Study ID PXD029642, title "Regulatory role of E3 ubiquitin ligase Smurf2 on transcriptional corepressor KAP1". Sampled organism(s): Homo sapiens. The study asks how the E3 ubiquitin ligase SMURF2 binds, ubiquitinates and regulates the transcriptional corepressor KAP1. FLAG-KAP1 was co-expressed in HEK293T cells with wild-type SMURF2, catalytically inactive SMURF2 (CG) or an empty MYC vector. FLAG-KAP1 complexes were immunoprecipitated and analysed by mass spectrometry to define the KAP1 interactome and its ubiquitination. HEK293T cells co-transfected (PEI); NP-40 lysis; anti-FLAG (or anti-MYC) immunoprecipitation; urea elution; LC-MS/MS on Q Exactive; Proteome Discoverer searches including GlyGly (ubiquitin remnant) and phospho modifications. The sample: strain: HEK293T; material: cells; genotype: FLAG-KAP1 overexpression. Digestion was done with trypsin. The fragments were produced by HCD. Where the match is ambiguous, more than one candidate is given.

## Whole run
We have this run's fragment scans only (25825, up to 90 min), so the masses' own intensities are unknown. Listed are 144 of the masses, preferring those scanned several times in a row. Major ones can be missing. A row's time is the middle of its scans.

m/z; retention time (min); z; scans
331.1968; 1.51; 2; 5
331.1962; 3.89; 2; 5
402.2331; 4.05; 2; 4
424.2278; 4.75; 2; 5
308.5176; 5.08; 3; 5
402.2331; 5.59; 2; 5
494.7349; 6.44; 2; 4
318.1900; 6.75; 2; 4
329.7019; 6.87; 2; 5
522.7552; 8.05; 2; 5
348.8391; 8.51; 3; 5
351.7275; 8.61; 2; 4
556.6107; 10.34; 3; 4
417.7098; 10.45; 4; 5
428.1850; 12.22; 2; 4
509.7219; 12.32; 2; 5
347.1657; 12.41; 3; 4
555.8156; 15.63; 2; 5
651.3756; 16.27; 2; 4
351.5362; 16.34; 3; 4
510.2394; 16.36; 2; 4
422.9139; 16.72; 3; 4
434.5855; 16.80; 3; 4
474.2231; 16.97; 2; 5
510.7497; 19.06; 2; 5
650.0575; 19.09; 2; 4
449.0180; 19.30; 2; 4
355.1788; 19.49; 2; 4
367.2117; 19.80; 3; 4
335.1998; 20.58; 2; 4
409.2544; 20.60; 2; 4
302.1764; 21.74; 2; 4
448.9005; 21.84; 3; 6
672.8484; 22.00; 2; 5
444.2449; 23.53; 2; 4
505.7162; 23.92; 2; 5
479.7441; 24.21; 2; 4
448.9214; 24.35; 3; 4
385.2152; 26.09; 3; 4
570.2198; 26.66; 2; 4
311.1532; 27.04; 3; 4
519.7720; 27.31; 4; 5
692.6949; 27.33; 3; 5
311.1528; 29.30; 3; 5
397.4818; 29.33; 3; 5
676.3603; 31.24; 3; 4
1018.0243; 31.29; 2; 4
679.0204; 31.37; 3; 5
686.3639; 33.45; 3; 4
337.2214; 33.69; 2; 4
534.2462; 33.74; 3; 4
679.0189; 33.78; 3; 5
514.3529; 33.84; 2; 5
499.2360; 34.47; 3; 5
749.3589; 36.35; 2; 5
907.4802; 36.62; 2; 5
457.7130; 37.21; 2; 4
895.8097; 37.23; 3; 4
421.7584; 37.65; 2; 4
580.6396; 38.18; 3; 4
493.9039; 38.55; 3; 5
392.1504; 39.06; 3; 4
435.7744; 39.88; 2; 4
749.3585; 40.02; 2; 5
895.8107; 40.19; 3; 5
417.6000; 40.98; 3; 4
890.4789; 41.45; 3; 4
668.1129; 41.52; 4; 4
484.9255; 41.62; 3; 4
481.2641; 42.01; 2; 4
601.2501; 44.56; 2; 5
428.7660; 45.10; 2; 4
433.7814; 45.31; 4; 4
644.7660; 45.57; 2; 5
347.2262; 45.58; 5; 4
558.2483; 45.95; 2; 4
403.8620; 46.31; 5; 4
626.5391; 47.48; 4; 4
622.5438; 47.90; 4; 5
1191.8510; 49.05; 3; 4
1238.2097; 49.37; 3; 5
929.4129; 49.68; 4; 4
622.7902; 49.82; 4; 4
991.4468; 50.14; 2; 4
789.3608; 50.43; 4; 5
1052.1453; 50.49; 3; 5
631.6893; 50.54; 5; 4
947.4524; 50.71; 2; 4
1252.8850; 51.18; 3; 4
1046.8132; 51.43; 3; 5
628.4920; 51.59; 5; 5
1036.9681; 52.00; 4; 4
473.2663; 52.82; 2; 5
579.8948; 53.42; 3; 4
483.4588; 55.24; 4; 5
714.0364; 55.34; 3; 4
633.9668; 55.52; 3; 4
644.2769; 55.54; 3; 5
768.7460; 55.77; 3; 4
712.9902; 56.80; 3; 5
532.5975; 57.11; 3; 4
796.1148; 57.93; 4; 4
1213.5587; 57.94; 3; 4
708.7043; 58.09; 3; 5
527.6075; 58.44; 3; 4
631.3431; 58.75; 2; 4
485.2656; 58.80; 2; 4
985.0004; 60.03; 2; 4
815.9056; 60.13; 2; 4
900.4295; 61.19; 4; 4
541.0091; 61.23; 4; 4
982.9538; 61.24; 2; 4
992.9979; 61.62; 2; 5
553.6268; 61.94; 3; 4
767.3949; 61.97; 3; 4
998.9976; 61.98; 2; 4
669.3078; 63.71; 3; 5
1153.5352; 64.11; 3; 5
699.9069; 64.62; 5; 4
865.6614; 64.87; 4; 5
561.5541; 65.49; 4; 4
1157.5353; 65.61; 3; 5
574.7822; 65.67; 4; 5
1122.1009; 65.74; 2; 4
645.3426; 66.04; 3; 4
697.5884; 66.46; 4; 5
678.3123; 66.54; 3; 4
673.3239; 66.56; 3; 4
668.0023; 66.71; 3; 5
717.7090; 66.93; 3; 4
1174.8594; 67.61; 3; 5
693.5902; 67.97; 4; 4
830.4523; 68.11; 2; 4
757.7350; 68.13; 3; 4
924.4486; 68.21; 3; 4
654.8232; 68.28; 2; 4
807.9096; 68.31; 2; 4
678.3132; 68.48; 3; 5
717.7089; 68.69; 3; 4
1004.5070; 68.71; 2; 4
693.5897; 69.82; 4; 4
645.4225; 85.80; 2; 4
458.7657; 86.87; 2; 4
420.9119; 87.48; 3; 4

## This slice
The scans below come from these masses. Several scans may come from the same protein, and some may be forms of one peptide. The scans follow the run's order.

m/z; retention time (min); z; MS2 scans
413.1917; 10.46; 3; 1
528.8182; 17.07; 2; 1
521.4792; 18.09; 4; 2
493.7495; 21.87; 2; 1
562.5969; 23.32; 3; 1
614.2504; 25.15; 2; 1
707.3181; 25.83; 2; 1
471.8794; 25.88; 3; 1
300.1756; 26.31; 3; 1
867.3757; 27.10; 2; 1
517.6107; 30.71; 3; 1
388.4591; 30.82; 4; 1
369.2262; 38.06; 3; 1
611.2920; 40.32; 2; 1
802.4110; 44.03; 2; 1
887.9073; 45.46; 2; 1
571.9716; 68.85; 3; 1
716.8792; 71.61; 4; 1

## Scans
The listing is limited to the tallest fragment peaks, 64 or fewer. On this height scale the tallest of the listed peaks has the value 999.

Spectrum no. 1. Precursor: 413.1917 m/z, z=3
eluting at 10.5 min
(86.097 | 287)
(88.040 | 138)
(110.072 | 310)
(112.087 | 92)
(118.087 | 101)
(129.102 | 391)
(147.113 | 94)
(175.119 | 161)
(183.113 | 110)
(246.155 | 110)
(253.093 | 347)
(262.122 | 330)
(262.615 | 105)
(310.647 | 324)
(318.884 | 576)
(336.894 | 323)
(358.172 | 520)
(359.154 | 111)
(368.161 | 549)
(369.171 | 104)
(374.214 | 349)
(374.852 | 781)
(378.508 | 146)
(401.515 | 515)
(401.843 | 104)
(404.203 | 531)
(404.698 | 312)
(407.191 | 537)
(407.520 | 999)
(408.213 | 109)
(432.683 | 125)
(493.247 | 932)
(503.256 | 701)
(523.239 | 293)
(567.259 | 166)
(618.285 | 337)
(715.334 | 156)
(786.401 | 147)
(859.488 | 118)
Ions assigned:
175.119: y1
246.155: y2
374.214: y3
503.256: y4
618.285: y5
715.334: y6
358.172: y6++
493.247: y8++
374.852: y9+++
253.093: b2
523.239: b4
262.122: b4++
310.647: b5++
368.161: b6++
432.683: b7++
359.154: b6-H2O++
88.040: a1
407.191: prec-H2O+++
407.520: prec-NH3+++
408.213: HRN internal
110.072: immonium H
112.087: immonium R-NH3
Candidate: DHRNPDEQAR (0.99)
Source protein: Zinc finger protein 1 homolog (ZFP1, Q6P2D0)

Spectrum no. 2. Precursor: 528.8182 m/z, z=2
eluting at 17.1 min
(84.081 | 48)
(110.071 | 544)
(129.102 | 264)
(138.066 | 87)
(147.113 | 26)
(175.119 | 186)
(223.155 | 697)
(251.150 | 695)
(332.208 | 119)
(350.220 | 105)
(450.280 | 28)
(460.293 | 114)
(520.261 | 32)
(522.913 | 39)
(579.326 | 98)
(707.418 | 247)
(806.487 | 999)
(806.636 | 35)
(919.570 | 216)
Ions assigned:
175.119: y1
450.280: y3
579.326: y4
707.418: y5
806.487: y6
919.570: y7
460.293: y7++
251.150: b2
350.220: b3
332.208: b3-H2O
223.155: a2
84.081: immonium K-NH3
110.071: immonium H
Candidate: HIVKEFKR (0.99)
Source protein: Stress-70 protein, mitochondrial (HSPA9, P38646)

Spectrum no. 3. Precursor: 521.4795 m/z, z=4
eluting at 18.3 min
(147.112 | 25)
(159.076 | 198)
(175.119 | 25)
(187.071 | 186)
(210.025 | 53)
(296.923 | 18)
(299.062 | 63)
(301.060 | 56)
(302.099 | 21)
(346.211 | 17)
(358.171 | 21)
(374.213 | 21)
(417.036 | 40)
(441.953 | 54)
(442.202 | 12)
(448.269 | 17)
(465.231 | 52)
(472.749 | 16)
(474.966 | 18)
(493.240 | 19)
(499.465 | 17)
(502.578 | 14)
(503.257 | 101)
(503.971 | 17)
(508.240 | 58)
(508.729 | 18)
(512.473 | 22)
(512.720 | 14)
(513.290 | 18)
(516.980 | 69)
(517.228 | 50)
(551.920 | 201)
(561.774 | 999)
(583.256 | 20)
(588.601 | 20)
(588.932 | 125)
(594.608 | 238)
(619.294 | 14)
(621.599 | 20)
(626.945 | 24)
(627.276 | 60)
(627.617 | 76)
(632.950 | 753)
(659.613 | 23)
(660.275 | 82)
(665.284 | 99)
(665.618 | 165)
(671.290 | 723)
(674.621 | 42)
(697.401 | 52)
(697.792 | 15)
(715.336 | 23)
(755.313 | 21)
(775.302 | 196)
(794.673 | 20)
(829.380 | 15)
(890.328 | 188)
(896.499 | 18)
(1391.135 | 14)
Relative to scan 1, the neutral mass is about 845.34 Da heavier. The peaks in common include that scan's y1, y3, y4, y6, y6++ and y8++.
Ions assigned:
175.119: y1
374.213: y3
503.257: y4
715.336: y6
358.171: y6++
829.380: y7
493.240: y8++
561.774: y9++
619.294: y10++
465.231: y11+++
508.240: y12+++
551.920: y13+++
594.608: y14+++
632.950: y15+++
474.966: y15++++
671.290: y16+++
187.071: b2
302.099: b3
159.076: a2
516.980: prec-H2O++++
517.228: prec-NH3++++
Candidate: ADDQMERDHRNPDEQAR (0.99)
Source protein: Zinc finger protein 1 homolog (ZFP1, Q6P2D0)

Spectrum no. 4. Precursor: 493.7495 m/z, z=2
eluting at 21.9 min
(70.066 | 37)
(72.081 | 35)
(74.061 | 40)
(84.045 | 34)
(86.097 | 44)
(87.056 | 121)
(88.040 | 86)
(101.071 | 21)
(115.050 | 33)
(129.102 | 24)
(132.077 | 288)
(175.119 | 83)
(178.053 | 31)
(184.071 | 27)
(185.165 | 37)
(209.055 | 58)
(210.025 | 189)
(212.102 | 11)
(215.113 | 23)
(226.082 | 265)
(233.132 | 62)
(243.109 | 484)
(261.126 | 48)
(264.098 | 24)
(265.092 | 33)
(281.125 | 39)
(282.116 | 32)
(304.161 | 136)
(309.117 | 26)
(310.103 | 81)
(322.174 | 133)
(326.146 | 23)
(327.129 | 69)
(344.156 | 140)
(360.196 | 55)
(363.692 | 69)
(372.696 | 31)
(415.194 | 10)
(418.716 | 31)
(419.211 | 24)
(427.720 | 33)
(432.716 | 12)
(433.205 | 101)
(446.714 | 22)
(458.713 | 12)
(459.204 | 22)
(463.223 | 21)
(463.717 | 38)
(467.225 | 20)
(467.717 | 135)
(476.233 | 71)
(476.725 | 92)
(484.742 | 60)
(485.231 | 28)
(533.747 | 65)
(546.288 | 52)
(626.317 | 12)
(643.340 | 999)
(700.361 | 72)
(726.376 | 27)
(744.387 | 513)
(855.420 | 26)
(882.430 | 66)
Ions assigned:
175.119: y1
304.161: y2
433.205: y3
546.288: y4
643.340: y5
322.174: y5++
744.387: y6
372.696: y6++
243.109: b2
344.156: b3
415.194: y3-H2O
626.317: y5-NH3
726.376: y6-H2O
363.692: y6-H2O++
855.420: y7-NH3
427.720: y7-H2O++
226.082: b2-NH3
326.146: b3-H2O
327.129: b3-NH3
87.056: a1
215.113: a2
484.742: prec-H2O++
485.231: prec-NH3++
70.066: immonium P
74.061: immonium T
84.045: immonium E-H2O
86.097: immonium L/I
101.071: immonium Q
Candidate: NQTPIEER (0.99)
Source protein: Zinc finger protein 1 homolog (ZFP1, Q6P2D0)

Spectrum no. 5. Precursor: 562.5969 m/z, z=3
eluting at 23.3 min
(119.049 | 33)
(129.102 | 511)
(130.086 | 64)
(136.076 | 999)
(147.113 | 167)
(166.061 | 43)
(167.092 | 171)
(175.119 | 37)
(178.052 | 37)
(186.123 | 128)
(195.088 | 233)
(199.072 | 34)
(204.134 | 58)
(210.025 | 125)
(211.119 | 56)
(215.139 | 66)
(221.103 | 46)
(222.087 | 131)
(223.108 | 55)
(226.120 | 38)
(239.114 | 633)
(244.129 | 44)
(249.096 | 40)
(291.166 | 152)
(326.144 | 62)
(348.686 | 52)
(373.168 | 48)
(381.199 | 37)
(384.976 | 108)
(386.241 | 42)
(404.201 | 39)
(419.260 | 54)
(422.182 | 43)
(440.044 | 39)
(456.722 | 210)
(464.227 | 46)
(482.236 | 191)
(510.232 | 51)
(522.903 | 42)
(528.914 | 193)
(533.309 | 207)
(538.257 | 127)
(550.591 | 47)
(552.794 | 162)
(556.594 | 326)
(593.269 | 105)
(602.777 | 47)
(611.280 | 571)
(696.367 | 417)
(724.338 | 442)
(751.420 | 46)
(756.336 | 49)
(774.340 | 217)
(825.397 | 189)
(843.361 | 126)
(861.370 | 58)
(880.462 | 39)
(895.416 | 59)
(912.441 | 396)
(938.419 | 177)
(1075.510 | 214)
Ions assigned:
147.113: y1
204.134: y2
291.166: y3
419.260: y4
533.309: y5
696.367: y6
348.686: y6++
912.441: y8
456.722: y8++
1075.510: y9
538.257: y9++
602.777: y10++
724.338: y13++
528.914: y14+++
239.114: b2
326.144: b3
482.236: b5
611.280: b6
774.340: b7
861.370: b8
129.102: y1-H2O
130.086: y1-NH3
186.123: y2-H2O
404.201: y7-H2O++
895.416: y8-NH3
221.103: b2-H2O
464.227: b5-H2O
593.269: b6-H2O
756.336: b7-H2O
843.361: b8-H2O
422.182: b8-H2O++
211.119: a2
556.594: prec-H2O+++
226.120: SGV-H2O internal
244.129: SGV internal
373.168: SGVE internal
136.076: immonium Y
Candidate: THSGVEYSEYNKSGK (0.99)
Source protein: Zinc finger protein 1 homolog (ZFP1, Q6P2D0)

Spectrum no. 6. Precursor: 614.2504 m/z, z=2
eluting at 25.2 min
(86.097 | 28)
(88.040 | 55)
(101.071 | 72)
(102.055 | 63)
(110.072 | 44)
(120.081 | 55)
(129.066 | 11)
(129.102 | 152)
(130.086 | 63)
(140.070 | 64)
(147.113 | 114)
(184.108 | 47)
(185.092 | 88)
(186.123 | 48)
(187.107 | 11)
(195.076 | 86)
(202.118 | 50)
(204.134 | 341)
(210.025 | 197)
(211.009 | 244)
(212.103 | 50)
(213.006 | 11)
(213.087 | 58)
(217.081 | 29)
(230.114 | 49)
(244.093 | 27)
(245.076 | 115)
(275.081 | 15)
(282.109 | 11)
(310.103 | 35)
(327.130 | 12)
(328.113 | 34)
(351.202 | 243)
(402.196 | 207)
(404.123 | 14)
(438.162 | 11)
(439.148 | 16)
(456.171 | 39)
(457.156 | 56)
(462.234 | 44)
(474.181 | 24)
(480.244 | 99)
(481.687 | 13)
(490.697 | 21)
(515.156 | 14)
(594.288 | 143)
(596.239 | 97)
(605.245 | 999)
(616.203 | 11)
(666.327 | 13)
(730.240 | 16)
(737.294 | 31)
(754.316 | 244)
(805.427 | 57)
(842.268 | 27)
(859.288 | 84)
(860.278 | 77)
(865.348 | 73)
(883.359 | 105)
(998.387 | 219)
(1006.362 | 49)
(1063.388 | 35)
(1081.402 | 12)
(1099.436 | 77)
Ions assigned:
147.113: y1
204.134: y2
351.202: y3
480.244: y4
594.288: y5
754.316: y6
883.359: y7
998.387: y8
1099.436: y9
230.114: b2
474.181: b4
129.102: y1-H2O
130.086: y1-NH3
186.123: y2-H2O
187.107: y2-NH3
462.234: y4-H2O
737.294: y6-NH3
865.348: y7-H2O
490.697: y8-H2O++
212.103: b2-H2O
213.087: b2-NH3
327.130: b3-H2O
328.113: b3-NH3
456.171: b4-H2O
457.156: b4-NH3
616.203: b5-H2O
730.240: b6-H2O
859.288: b7-H2O
860.278: b7-NH3
1006.362: b8-H2O
101.071: a1
202.118: a2
605.245: prec-H2O++
217.081: TD internal
244.093: NE internal
245.076: DE internal
275.081: C[+57.0215]N internal
404.123: EC[+57.0215]N internal
88.040: immonium D
102.055: immonium E
120.081: immonium F
Candidate: QTDEC[+57.0215]NEFGK (0.99)
Source protein: Zinc finger protein 1 homolog (ZFP1, Q6P2D0)

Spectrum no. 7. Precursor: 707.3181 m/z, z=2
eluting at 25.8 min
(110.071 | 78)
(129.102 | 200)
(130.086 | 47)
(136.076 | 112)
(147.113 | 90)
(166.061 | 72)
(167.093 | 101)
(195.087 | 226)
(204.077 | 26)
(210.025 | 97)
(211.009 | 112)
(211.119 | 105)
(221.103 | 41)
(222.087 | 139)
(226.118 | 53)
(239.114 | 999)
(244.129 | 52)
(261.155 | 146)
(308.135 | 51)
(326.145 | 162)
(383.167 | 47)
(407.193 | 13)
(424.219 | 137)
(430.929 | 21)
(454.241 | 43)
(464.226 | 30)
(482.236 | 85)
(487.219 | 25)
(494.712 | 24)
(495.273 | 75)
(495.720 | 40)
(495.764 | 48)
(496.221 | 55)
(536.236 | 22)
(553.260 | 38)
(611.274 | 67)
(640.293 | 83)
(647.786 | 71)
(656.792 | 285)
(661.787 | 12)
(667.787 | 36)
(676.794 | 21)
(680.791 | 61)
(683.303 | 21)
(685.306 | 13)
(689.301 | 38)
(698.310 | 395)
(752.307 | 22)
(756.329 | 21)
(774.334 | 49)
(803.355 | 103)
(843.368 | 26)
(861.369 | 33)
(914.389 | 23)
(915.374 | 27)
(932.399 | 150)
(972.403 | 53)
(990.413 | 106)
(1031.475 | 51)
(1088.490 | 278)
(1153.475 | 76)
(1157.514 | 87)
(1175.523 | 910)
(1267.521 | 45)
Against scan 5, this peptide measures about 272.15 Da lighter. Shared peaks include scan 5's b2, b3, b5, b6, b7, b8 and y1. Shifted by that mass: that scan's y5 to 261.155 (y2 here), y6 to 424.219 (y3 here), y8 to 640.293 (y5 here), y9 to 803.355 (y6 here).
Ions assigned:
147.113: y1
261.155: y2
424.219: y3
553.260: y4
640.293: y5
803.355: y6
932.399: y7
1031.475: y8
1088.490: y9
1175.523: y10
656.792: y11++
239.114: b2
326.145: b3
383.167: b4
482.236: b5
611.274: b6
774.334: b7
861.369: b8
990.413: b9
1153.475: b10
1267.521: b11
129.102: y1-H2O
130.086: y1-NH3
244.129: y2-NH3
407.193: y3-NH3
536.236: y4-NH3
914.389: y7-H2O
915.374: y7-NH3
1157.514: y10-H2O
647.786: y11-H2O++
221.103: b2-H2O
308.135: b3-H2O
464.226: b5-H2O
756.329: b7-H2O
843.368: b8-H2O
972.403: b9-H2O
211.119: a2
454.241: a5
698.310: prec-H2O++
110.071: immonium H
136.076: immonium Y
Candidate: THSGVEYSEYNK (0.99)
Source protein: Zinc finger protein 1 homolog (ZFP1, Q6P2D0)

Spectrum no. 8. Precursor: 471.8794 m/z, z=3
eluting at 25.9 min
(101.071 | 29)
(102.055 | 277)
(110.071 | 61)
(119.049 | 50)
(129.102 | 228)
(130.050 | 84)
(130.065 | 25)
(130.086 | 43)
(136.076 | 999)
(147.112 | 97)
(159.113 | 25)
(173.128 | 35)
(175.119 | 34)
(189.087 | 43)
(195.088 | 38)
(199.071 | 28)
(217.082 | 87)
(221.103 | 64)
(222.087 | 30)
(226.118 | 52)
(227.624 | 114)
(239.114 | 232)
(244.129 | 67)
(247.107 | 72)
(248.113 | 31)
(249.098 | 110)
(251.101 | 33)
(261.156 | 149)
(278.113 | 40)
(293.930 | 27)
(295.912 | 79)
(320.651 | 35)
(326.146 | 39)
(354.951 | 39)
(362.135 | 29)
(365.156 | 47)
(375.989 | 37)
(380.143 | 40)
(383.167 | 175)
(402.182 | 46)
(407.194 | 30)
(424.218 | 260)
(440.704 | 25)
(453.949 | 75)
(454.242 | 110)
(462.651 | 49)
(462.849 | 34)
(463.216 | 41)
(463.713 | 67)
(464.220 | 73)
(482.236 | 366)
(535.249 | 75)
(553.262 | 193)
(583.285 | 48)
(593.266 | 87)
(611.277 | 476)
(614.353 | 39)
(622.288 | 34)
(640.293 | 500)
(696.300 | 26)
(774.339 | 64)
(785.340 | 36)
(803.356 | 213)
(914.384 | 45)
Same neutral mass as scan 7, in a different charge state and at about the same time. Recurring here: that scan's b6, b7, y1, y2, y3, y4, y5 and y6.
Ions assigned:
147.112: y1
261.156: y2
424.218: y3
553.262: y4
640.293: y5
320.651: y5++
803.356: y6
402.182: y6++
239.114: b2
326.146: b3
383.167: b4
482.236: b5
611.277: b6
774.339: b7
129.102: y1-H2O
130.086: y1-NH3
244.129: y2-NH3
407.194: y3-NH3
535.249: y4-H2O
622.288: y5-H2O
785.340: y6-H2O
914.384: y7-H2O
221.103: b2-H2O
365.156: b4-H2O
464.220: b5-H2O
593.266: b6-H2O
454.242: a5
583.285: a6
189.087: SE-CO internal
199.071: SE-H2O internal
217.082: SE internal
251.101: YS internal
278.113: YN internal
362.135: EYS-H2O internal
380.143: EYS internal
102.055: immonium E
110.071: immonium H
136.076: immonium Y
Candidate: THSGVEYSEYNK (0.99)
Source protein: Zinc finger protein 1 homolog (ZFP1, Q6P2D0)

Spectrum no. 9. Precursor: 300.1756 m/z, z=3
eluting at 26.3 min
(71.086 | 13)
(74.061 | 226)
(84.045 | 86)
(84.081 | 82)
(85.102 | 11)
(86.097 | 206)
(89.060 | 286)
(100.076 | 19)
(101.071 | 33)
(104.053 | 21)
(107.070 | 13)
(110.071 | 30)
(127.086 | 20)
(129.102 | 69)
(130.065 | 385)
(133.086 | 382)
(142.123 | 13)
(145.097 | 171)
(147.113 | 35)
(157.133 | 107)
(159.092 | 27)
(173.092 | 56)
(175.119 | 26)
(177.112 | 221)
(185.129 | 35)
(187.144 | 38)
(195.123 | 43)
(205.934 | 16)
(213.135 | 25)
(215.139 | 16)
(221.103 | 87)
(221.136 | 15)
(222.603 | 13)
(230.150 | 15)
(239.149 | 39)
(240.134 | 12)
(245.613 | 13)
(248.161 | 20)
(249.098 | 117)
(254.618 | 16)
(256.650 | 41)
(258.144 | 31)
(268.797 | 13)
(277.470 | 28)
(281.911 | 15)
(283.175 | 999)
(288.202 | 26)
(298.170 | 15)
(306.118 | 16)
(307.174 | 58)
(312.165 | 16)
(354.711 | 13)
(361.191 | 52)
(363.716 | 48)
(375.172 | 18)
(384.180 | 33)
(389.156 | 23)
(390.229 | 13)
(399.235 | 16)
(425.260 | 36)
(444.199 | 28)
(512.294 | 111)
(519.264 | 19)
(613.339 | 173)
Ions assigned:
175.119: y1
288.202: y2
425.260: y3
213.135: y3++
512.294: y4
256.650: y4++
613.339: y5
307.174: y5++
363.716: y6++
399.235: y7++
173.092: b2
298.170: y5-H2O++
354.711: y6-H2O++
390.229: y7-H2O++
74.061: a1
145.097: a2
86.097: immonium L/I
110.071: immonium H
Candidate: TALTSHLR (0.99)
Source protein: Zinc finger protein 747 (ZNF747, Q9BV97)

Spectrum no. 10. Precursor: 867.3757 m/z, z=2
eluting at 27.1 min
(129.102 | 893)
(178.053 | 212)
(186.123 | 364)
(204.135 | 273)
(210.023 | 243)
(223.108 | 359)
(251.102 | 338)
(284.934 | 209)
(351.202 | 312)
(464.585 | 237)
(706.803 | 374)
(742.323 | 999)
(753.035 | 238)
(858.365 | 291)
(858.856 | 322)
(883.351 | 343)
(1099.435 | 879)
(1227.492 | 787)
Against scan 6, the neutral mass is about 506.25 Da heavier. The peaks in common include scan 6's y2, y3, y7 and y9.
Ions assigned:
204.135: y2
351.202: y3
883.351: y7
1099.435: y9
1227.492: y10
706.803: y12++
742.323: y13++
251.102: b2
129.102: y1-H2O
186.123: y2-H2O
223.108: a2
858.365: prec-H2O++
858.856: prec-NH3++
Candidate: SYAGKQTDEC[+57.0215]NEFGK (0.99)
Source protein: Zinc finger protein 1 homolog (ZFP1, Q6P2D0)

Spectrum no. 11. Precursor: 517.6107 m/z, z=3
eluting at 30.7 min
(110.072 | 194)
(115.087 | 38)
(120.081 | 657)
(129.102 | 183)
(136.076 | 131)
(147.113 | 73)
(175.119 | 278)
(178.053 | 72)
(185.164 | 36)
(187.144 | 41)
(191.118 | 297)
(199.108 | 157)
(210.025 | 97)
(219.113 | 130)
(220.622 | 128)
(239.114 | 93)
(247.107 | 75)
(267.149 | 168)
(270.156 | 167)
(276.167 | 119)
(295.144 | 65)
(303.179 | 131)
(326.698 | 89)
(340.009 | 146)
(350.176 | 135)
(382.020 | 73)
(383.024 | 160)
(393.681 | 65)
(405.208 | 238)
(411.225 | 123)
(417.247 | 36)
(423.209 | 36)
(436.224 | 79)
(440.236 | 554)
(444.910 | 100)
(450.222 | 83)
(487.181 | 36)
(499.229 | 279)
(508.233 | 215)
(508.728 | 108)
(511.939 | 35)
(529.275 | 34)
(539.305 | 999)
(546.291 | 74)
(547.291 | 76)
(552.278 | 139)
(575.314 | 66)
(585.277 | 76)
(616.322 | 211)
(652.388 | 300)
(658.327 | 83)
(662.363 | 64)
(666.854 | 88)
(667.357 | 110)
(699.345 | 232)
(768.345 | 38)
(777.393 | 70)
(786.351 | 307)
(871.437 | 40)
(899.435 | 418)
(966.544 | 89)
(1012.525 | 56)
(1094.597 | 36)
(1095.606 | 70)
Ions assigned:
175.119: y1
303.179: y2
440.236: y3
220.622: y3++
539.305: y4
270.156: y4++
652.388: y5
326.698: y5++
966.544: y8
1094.597: y9
411.225: y10+++
666.854: y11++
444.910: y11+++
219.113: b2
585.277: b5
786.351: b7
393.681: b7++
899.435: b8
450.222: b8++
1012.525: b9
423.209: y3-NH3
768.345: b7-H2O
547.291: b10-H2O++
191.118: a2
871.437: a8
511.939: prec-NH3+++
239.114: TH internal
110.072: immonium H
120.081: immonium F
667.357: y11++ M+1
Candidate: AFTHQSNLIVHQR (0.99)
Source protein: Zinc finger protein 1 homolog (ZFP1, Q6P2D0)

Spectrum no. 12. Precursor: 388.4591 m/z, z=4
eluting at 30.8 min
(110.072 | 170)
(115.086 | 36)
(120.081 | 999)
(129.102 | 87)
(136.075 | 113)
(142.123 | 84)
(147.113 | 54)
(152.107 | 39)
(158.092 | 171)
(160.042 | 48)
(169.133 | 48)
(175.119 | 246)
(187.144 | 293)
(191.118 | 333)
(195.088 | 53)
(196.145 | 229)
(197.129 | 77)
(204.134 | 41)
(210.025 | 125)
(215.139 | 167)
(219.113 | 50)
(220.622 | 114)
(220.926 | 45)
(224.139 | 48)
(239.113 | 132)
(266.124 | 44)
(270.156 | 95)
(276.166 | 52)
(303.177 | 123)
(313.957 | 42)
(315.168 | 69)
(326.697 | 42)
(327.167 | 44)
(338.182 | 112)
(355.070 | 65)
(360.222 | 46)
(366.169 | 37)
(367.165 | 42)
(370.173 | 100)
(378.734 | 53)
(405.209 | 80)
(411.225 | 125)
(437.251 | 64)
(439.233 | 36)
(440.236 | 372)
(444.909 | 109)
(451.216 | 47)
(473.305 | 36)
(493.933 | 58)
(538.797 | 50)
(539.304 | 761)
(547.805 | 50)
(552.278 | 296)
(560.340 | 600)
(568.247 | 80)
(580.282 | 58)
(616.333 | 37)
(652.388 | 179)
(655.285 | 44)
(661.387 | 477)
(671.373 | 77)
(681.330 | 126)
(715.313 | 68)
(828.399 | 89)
The same neutral mass as scan 11, at another charge and at about the same time. Recurring here: that scan's y3, y3++, y4, y4++, y5, y5++, y10+++ and y11+++.
Ions assigned:
175.119: y1
303.177: y2
440.236: y3
220.622: y3++
539.304: y4
270.156: y4++
652.388: y5
326.697: y5++
547.805: y9++
616.333: y10++
411.225: y10+++
444.909: y11+++
493.933: y12+++
219.113: b2
158.092: y1-NH3
538.797: y9-H2O++
568.247: b5-NH3
655.285: b6-NH3
191.118: a2
239.113: TH internal
266.124: HQ internal
315.168: SNL internal
110.072: immonium H
120.081: immonium F
Candidate: AFTHQSNLIVHQR (0.99)
Source protein: Zinc finger protein 1 homolog (ZFP1, Q6P2D0)

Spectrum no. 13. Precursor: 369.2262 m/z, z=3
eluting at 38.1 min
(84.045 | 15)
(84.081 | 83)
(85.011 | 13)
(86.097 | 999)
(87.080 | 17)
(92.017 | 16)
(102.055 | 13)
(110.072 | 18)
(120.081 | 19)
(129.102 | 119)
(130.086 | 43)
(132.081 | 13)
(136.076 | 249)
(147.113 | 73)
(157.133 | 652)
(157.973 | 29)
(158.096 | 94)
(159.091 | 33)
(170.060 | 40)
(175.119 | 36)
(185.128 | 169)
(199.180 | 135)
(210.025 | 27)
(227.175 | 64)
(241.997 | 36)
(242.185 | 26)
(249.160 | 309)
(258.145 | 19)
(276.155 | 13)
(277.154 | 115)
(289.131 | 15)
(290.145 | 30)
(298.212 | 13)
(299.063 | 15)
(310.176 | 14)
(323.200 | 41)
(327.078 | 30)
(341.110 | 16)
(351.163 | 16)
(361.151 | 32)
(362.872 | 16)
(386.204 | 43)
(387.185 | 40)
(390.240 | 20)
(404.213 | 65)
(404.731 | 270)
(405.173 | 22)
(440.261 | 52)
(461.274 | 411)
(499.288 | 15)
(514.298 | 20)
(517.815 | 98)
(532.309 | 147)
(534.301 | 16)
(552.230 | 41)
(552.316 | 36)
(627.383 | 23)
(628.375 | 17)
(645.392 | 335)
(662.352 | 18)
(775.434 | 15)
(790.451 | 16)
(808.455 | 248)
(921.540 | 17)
Ions assigned:
147.113: y1
276.155: y2
404.213: y3
532.309: y4
645.392: y5
323.200: y5++
808.455: y6
404.731: y6++
921.540: y7
517.815: y8++
185.128: b2
298.212: b3
461.274: b4
129.102: y1-H2O
130.086: y1-NH3
258.145: y2-H2O
386.204: y3-H2O
387.185: y3-NH3
514.298: y4-H2O
627.383: y5-H2O
790.451: y6-H2O
157.133: a2
199.180: LL-CO internal
227.175: LL internal
242.185: LK internal
249.160: LY-CO internal
277.154: LY internal
390.240: LLY internal
499.288: LKQE internal
84.045: immonium E-H2O
84.081: immonium K-NH3
86.097: immonium L/I
102.055: immonium E
136.076: immonium Y
Candidate: ALLYLKQEK (0.99)
Source protein: Zinc finger protein 1 homolog (ZFP1, Q6P2D0)

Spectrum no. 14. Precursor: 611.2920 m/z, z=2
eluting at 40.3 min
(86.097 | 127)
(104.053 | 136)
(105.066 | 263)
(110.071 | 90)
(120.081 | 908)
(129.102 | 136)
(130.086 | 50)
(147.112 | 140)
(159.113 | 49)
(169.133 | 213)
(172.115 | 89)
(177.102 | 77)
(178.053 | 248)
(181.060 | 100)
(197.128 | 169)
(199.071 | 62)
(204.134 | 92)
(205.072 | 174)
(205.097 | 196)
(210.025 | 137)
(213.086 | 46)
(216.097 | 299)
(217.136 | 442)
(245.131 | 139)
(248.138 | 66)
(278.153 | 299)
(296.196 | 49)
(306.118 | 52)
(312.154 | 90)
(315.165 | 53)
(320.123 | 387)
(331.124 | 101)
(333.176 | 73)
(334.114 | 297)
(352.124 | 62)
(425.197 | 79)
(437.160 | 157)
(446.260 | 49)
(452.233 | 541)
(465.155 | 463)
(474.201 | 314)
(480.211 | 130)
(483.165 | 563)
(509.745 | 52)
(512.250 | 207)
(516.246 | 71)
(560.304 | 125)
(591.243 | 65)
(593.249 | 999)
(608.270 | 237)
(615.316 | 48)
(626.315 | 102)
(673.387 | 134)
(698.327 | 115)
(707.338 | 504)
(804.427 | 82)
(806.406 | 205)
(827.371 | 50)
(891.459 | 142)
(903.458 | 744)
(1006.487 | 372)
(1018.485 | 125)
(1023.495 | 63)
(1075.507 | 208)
Ions assigned:
147.112: y1
204.134: y2
333.176: y3
446.260: y4
560.304: y5
673.387: y6
804.427: y7
891.459: y8
1006.487: y9
216.097: b2
331.124: b3
129.102: y1-H2O
130.086: y1-NH3
315.165: y3-H2O
199.071: b2-NH3
86.097: immonium L/I
104.053: immonium M
Candidate: SQDSMINIEGK (0.99)
Source protein: Zinc finger protein 235 (ZNF235, Q14590)

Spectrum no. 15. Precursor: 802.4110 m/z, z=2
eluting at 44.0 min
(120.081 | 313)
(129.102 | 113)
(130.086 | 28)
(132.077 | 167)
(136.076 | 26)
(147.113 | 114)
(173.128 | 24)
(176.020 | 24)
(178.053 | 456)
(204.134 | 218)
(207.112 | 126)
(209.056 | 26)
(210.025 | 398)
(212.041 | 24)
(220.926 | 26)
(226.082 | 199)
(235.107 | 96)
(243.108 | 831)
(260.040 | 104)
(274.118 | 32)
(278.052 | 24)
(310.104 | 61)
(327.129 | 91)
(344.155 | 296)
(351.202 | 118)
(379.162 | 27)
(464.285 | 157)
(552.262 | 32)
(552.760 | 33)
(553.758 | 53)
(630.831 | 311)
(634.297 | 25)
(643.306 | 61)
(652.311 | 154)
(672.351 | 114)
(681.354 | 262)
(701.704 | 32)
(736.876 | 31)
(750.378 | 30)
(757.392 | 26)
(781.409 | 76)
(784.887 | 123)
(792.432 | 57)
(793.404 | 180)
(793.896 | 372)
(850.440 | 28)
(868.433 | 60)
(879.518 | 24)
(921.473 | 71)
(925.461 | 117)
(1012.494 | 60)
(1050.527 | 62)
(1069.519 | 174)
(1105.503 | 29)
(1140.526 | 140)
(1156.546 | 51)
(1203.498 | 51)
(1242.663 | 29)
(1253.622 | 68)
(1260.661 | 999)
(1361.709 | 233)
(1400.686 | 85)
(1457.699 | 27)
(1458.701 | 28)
Relative to scan 4, the neutral mass is about 617.32 Da heavier. Recurring here: scan 4's b2 and b3. Shifted by that mass, divided by the ion's charge: scan 4's y1 to 792.432 (y7 here), y2 to 921.473 (y8 here), y3 to 1050.527 (y9 here), y5 to 1260.661 (y11 here), y5++ to 630.831 (y11++ here).
Ions assigned:
147.113: y1
204.134: y2
351.202: y3
464.285: y4
792.432: y7
921.473: y8
1050.527: y9
1260.661: y11
630.831: y11++
1361.709: y12
681.354: y12++
243.108: b2
344.155: b3
1140.526: b10
1253.622: b11
1400.686: b12
1457.699: b13
129.102: y1-H2O
130.086: y1-NH3
672.351: y12-H2O++
736.876: y13-NH3++
226.082: b2-NH3
327.129: b3-NH3
793.404: prec-H2O++
793.896: prec-NH3++
120.081: immonium F
1458.701: b13 M+1
Candidate: NQTPIEERGDLFGK (0.99)
Source protein: Zinc finger protein 1 homolog (ZFP1, Q6P2D0)

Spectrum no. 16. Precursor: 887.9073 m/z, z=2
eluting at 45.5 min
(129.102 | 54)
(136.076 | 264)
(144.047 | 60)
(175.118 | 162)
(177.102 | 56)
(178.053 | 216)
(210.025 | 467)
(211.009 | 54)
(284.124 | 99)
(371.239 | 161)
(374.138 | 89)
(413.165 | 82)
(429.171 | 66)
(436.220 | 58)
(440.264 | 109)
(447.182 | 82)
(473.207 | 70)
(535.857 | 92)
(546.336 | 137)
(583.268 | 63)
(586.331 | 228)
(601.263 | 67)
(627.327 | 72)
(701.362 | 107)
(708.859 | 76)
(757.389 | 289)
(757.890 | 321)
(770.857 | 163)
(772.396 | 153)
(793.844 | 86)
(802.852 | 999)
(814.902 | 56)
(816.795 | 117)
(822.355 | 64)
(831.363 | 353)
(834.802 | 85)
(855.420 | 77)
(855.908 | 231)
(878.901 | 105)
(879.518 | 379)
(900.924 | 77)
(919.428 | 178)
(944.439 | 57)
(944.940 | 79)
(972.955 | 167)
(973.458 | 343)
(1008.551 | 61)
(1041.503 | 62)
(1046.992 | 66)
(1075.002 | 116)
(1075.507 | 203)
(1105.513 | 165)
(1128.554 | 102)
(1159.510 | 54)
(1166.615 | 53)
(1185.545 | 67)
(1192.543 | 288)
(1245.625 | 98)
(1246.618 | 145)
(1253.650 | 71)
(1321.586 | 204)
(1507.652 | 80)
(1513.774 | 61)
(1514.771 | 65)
Ions assigned:
175.118: y1
371.239: y3
586.331: y6
701.362: y7
772.396: y8
919.428: y9
1105.513: y10
1192.543: y11
1321.586: y12
1507.652: y14
802.852: y15++
831.363: y16++
583.268: b6
770.857: y15-CH4SO++
793.844: y15-H2O++
822.355: y16-H2O++
436.220: b5-H2O
855.908: prec-CH4SO++
878.901: prec-H2O++
284.124: PGE internal
413.165: PGEE internal
Candidate: LGPGEESWM[+15.9949]ADGGTPVR (0.99)
Source protein: KRAB domain-containing protein 4 (KRBOX4, Q5JUW0)

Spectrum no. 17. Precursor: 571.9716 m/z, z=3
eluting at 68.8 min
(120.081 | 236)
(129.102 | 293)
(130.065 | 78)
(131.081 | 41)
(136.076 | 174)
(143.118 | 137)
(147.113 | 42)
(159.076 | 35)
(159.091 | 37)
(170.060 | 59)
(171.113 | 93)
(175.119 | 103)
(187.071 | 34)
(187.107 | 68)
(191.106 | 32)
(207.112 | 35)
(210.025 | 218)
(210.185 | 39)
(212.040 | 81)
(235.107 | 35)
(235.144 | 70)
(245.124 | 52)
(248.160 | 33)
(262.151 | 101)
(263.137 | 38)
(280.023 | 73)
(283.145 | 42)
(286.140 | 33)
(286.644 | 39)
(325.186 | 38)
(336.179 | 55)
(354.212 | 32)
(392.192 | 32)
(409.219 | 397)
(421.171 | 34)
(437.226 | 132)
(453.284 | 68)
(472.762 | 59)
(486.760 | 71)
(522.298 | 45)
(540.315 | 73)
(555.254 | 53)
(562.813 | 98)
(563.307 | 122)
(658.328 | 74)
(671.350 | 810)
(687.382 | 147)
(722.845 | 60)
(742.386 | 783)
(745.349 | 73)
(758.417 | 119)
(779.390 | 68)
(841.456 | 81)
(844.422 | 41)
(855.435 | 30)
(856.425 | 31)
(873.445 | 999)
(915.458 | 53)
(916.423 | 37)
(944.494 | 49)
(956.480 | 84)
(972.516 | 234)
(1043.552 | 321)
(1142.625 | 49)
Ions assigned:
175.119: y1
262.151: y2
409.219: y3
286.644: y4++
671.350: y5
336.179: y5++
742.386: y6
841.456: y7
956.480: y8
354.212: b4
453.284: b5
540.315: b6
687.382: b7
758.417: b8
873.445: b9
437.226: b9++
972.516: b10
486.760: b10++
1043.552: b11
1142.625: b12
245.124: y2-NH3
392.192: y3-NH3
555.254: y4-NH3
522.298: b6-H2O
855.435: b9-H2O
856.425: b9-NH3
562.813: b12-H2O++
143.118: AV-CO internal
159.076: AD-CO internal
171.113: AV internal
187.071: AD internal
187.107: VS internal
207.112: SF-CO internal
235.107: SF internal
235.144: VY-CO internal
263.137: VY internal
286.140: ADV internal
325.186: PGAV internal
421.171: SFAD internal
120.081: immonium F
136.076: immonium Y
Candidate: KPGAVSFADVAVYFSR (0.99)
Source protein: Zinc finger protein 747 (ZNF747, Q9BV97)

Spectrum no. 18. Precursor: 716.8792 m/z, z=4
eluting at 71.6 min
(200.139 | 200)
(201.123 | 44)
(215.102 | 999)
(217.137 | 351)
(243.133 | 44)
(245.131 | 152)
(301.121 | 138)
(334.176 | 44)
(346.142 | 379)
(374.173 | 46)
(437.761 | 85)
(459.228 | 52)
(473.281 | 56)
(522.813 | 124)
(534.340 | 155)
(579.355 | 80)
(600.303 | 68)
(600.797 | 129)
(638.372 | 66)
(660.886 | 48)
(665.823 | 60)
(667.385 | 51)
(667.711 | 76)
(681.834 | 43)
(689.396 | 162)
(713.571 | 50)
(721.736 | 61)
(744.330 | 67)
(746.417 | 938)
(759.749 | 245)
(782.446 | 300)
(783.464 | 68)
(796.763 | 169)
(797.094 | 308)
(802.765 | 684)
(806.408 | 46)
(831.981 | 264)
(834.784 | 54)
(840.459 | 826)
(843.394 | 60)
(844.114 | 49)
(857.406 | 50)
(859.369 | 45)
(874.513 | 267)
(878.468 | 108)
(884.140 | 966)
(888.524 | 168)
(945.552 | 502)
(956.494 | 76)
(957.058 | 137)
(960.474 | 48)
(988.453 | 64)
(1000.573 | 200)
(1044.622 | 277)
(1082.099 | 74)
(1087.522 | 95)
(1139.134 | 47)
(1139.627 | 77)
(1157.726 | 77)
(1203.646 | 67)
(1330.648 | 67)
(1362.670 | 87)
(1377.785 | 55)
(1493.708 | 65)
Ions assigned:
534.340: y4
746.417: y6
874.513: y7
437.761: y7++
945.552: y8
473.281: y8++
1044.622: y9
522.813: y9++
579.355: y10++
660.886: y11++
1377.785: y12
689.396: y12++
782.446: y14++
831.981: y15++
888.524: y16++
957.058: y17++
638.372: y17+++
1000.573: y18++
667.385: y18+++
1082.099: y19++
721.736: y19+++
1139.134: y20++
759.749: y20+++
1203.646: y21++
802.765: y21+++
840.459: y22+++
884.140: y23+++
215.102: b2
346.142: b3
459.228: b4
960.474: b17++
200.139: AK internal
217.137: ML-CO internal
243.133: LE internal
245.131: ML internal
334.176: GYL internal
374.173: MLE internal
1139.627: y20++ M+1
Candidate: DVMLENYSHLVSVGYLVAKPDVIFR (0.99)
Source protein: KRAB domain-containing protein 4 (KRBOX4, Q5JUW0)

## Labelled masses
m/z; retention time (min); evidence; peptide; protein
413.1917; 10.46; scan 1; DHRNPDEQAR; ZFP1
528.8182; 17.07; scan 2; HIVKEFKR; HSPA9
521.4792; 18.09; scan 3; ADDQMERDHRNPDEQAR; ZFP1
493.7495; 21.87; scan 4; NQTPIEER; ZFP1
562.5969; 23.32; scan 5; THSGVEYSEYNKSGK; ZFP1
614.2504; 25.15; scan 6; QTDEC[+57.0215]NEFGK; ZFP1
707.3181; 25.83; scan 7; THSGVEYSEYNK; ZFP1
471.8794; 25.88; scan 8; THSGVEYSEYNK; ZFP1
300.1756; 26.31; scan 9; TALTSHLR; ZNF747
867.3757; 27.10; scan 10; SYAGKQTDEC[+57.0215]NEFGK; ZFP1
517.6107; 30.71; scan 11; AFTHQSNLIVHQR; ZFP1
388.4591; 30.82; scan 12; AFTHQSNLIVHQR; ZFP1
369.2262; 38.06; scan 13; ALLYLKQEK; ZFP1
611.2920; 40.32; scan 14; SQDSMINIEGK; ZNF235
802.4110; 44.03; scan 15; NQTPIEERGDLFGK; ZFP1
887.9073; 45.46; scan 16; LGPGEESWM[+15.9949]ADGGTPVR; KRBOX4
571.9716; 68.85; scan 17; KPGAVSFADVAVYFSR; ZNF747
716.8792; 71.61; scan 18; DVMLENYSHLVSVGYLVAKPDVIFR; KRBOX4

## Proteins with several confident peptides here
- Scans 1, 3, 4, 5, 6, 7, 8, 10, 11, 12, 13 and 15: 10 peptides of Zinc finger protein 1 homolog (ZFP1, Q6P2D0). These scans cover residues 52-68, 75-88, 125-163 and 248-260 of its 407 residues.
- Scans 9 and 17: 2 peptides of Zinc finger protein 747 (ZNF747, Q9BV97). These scans cover residues 33-48 and 250-257 of its 330 residues.
- Scans 16 and 18: 2 peptides of KRAB domain-containing protein 4 (KRBOX4, Q5JUW0). These scans cover residues 35-76 of its 171 residues.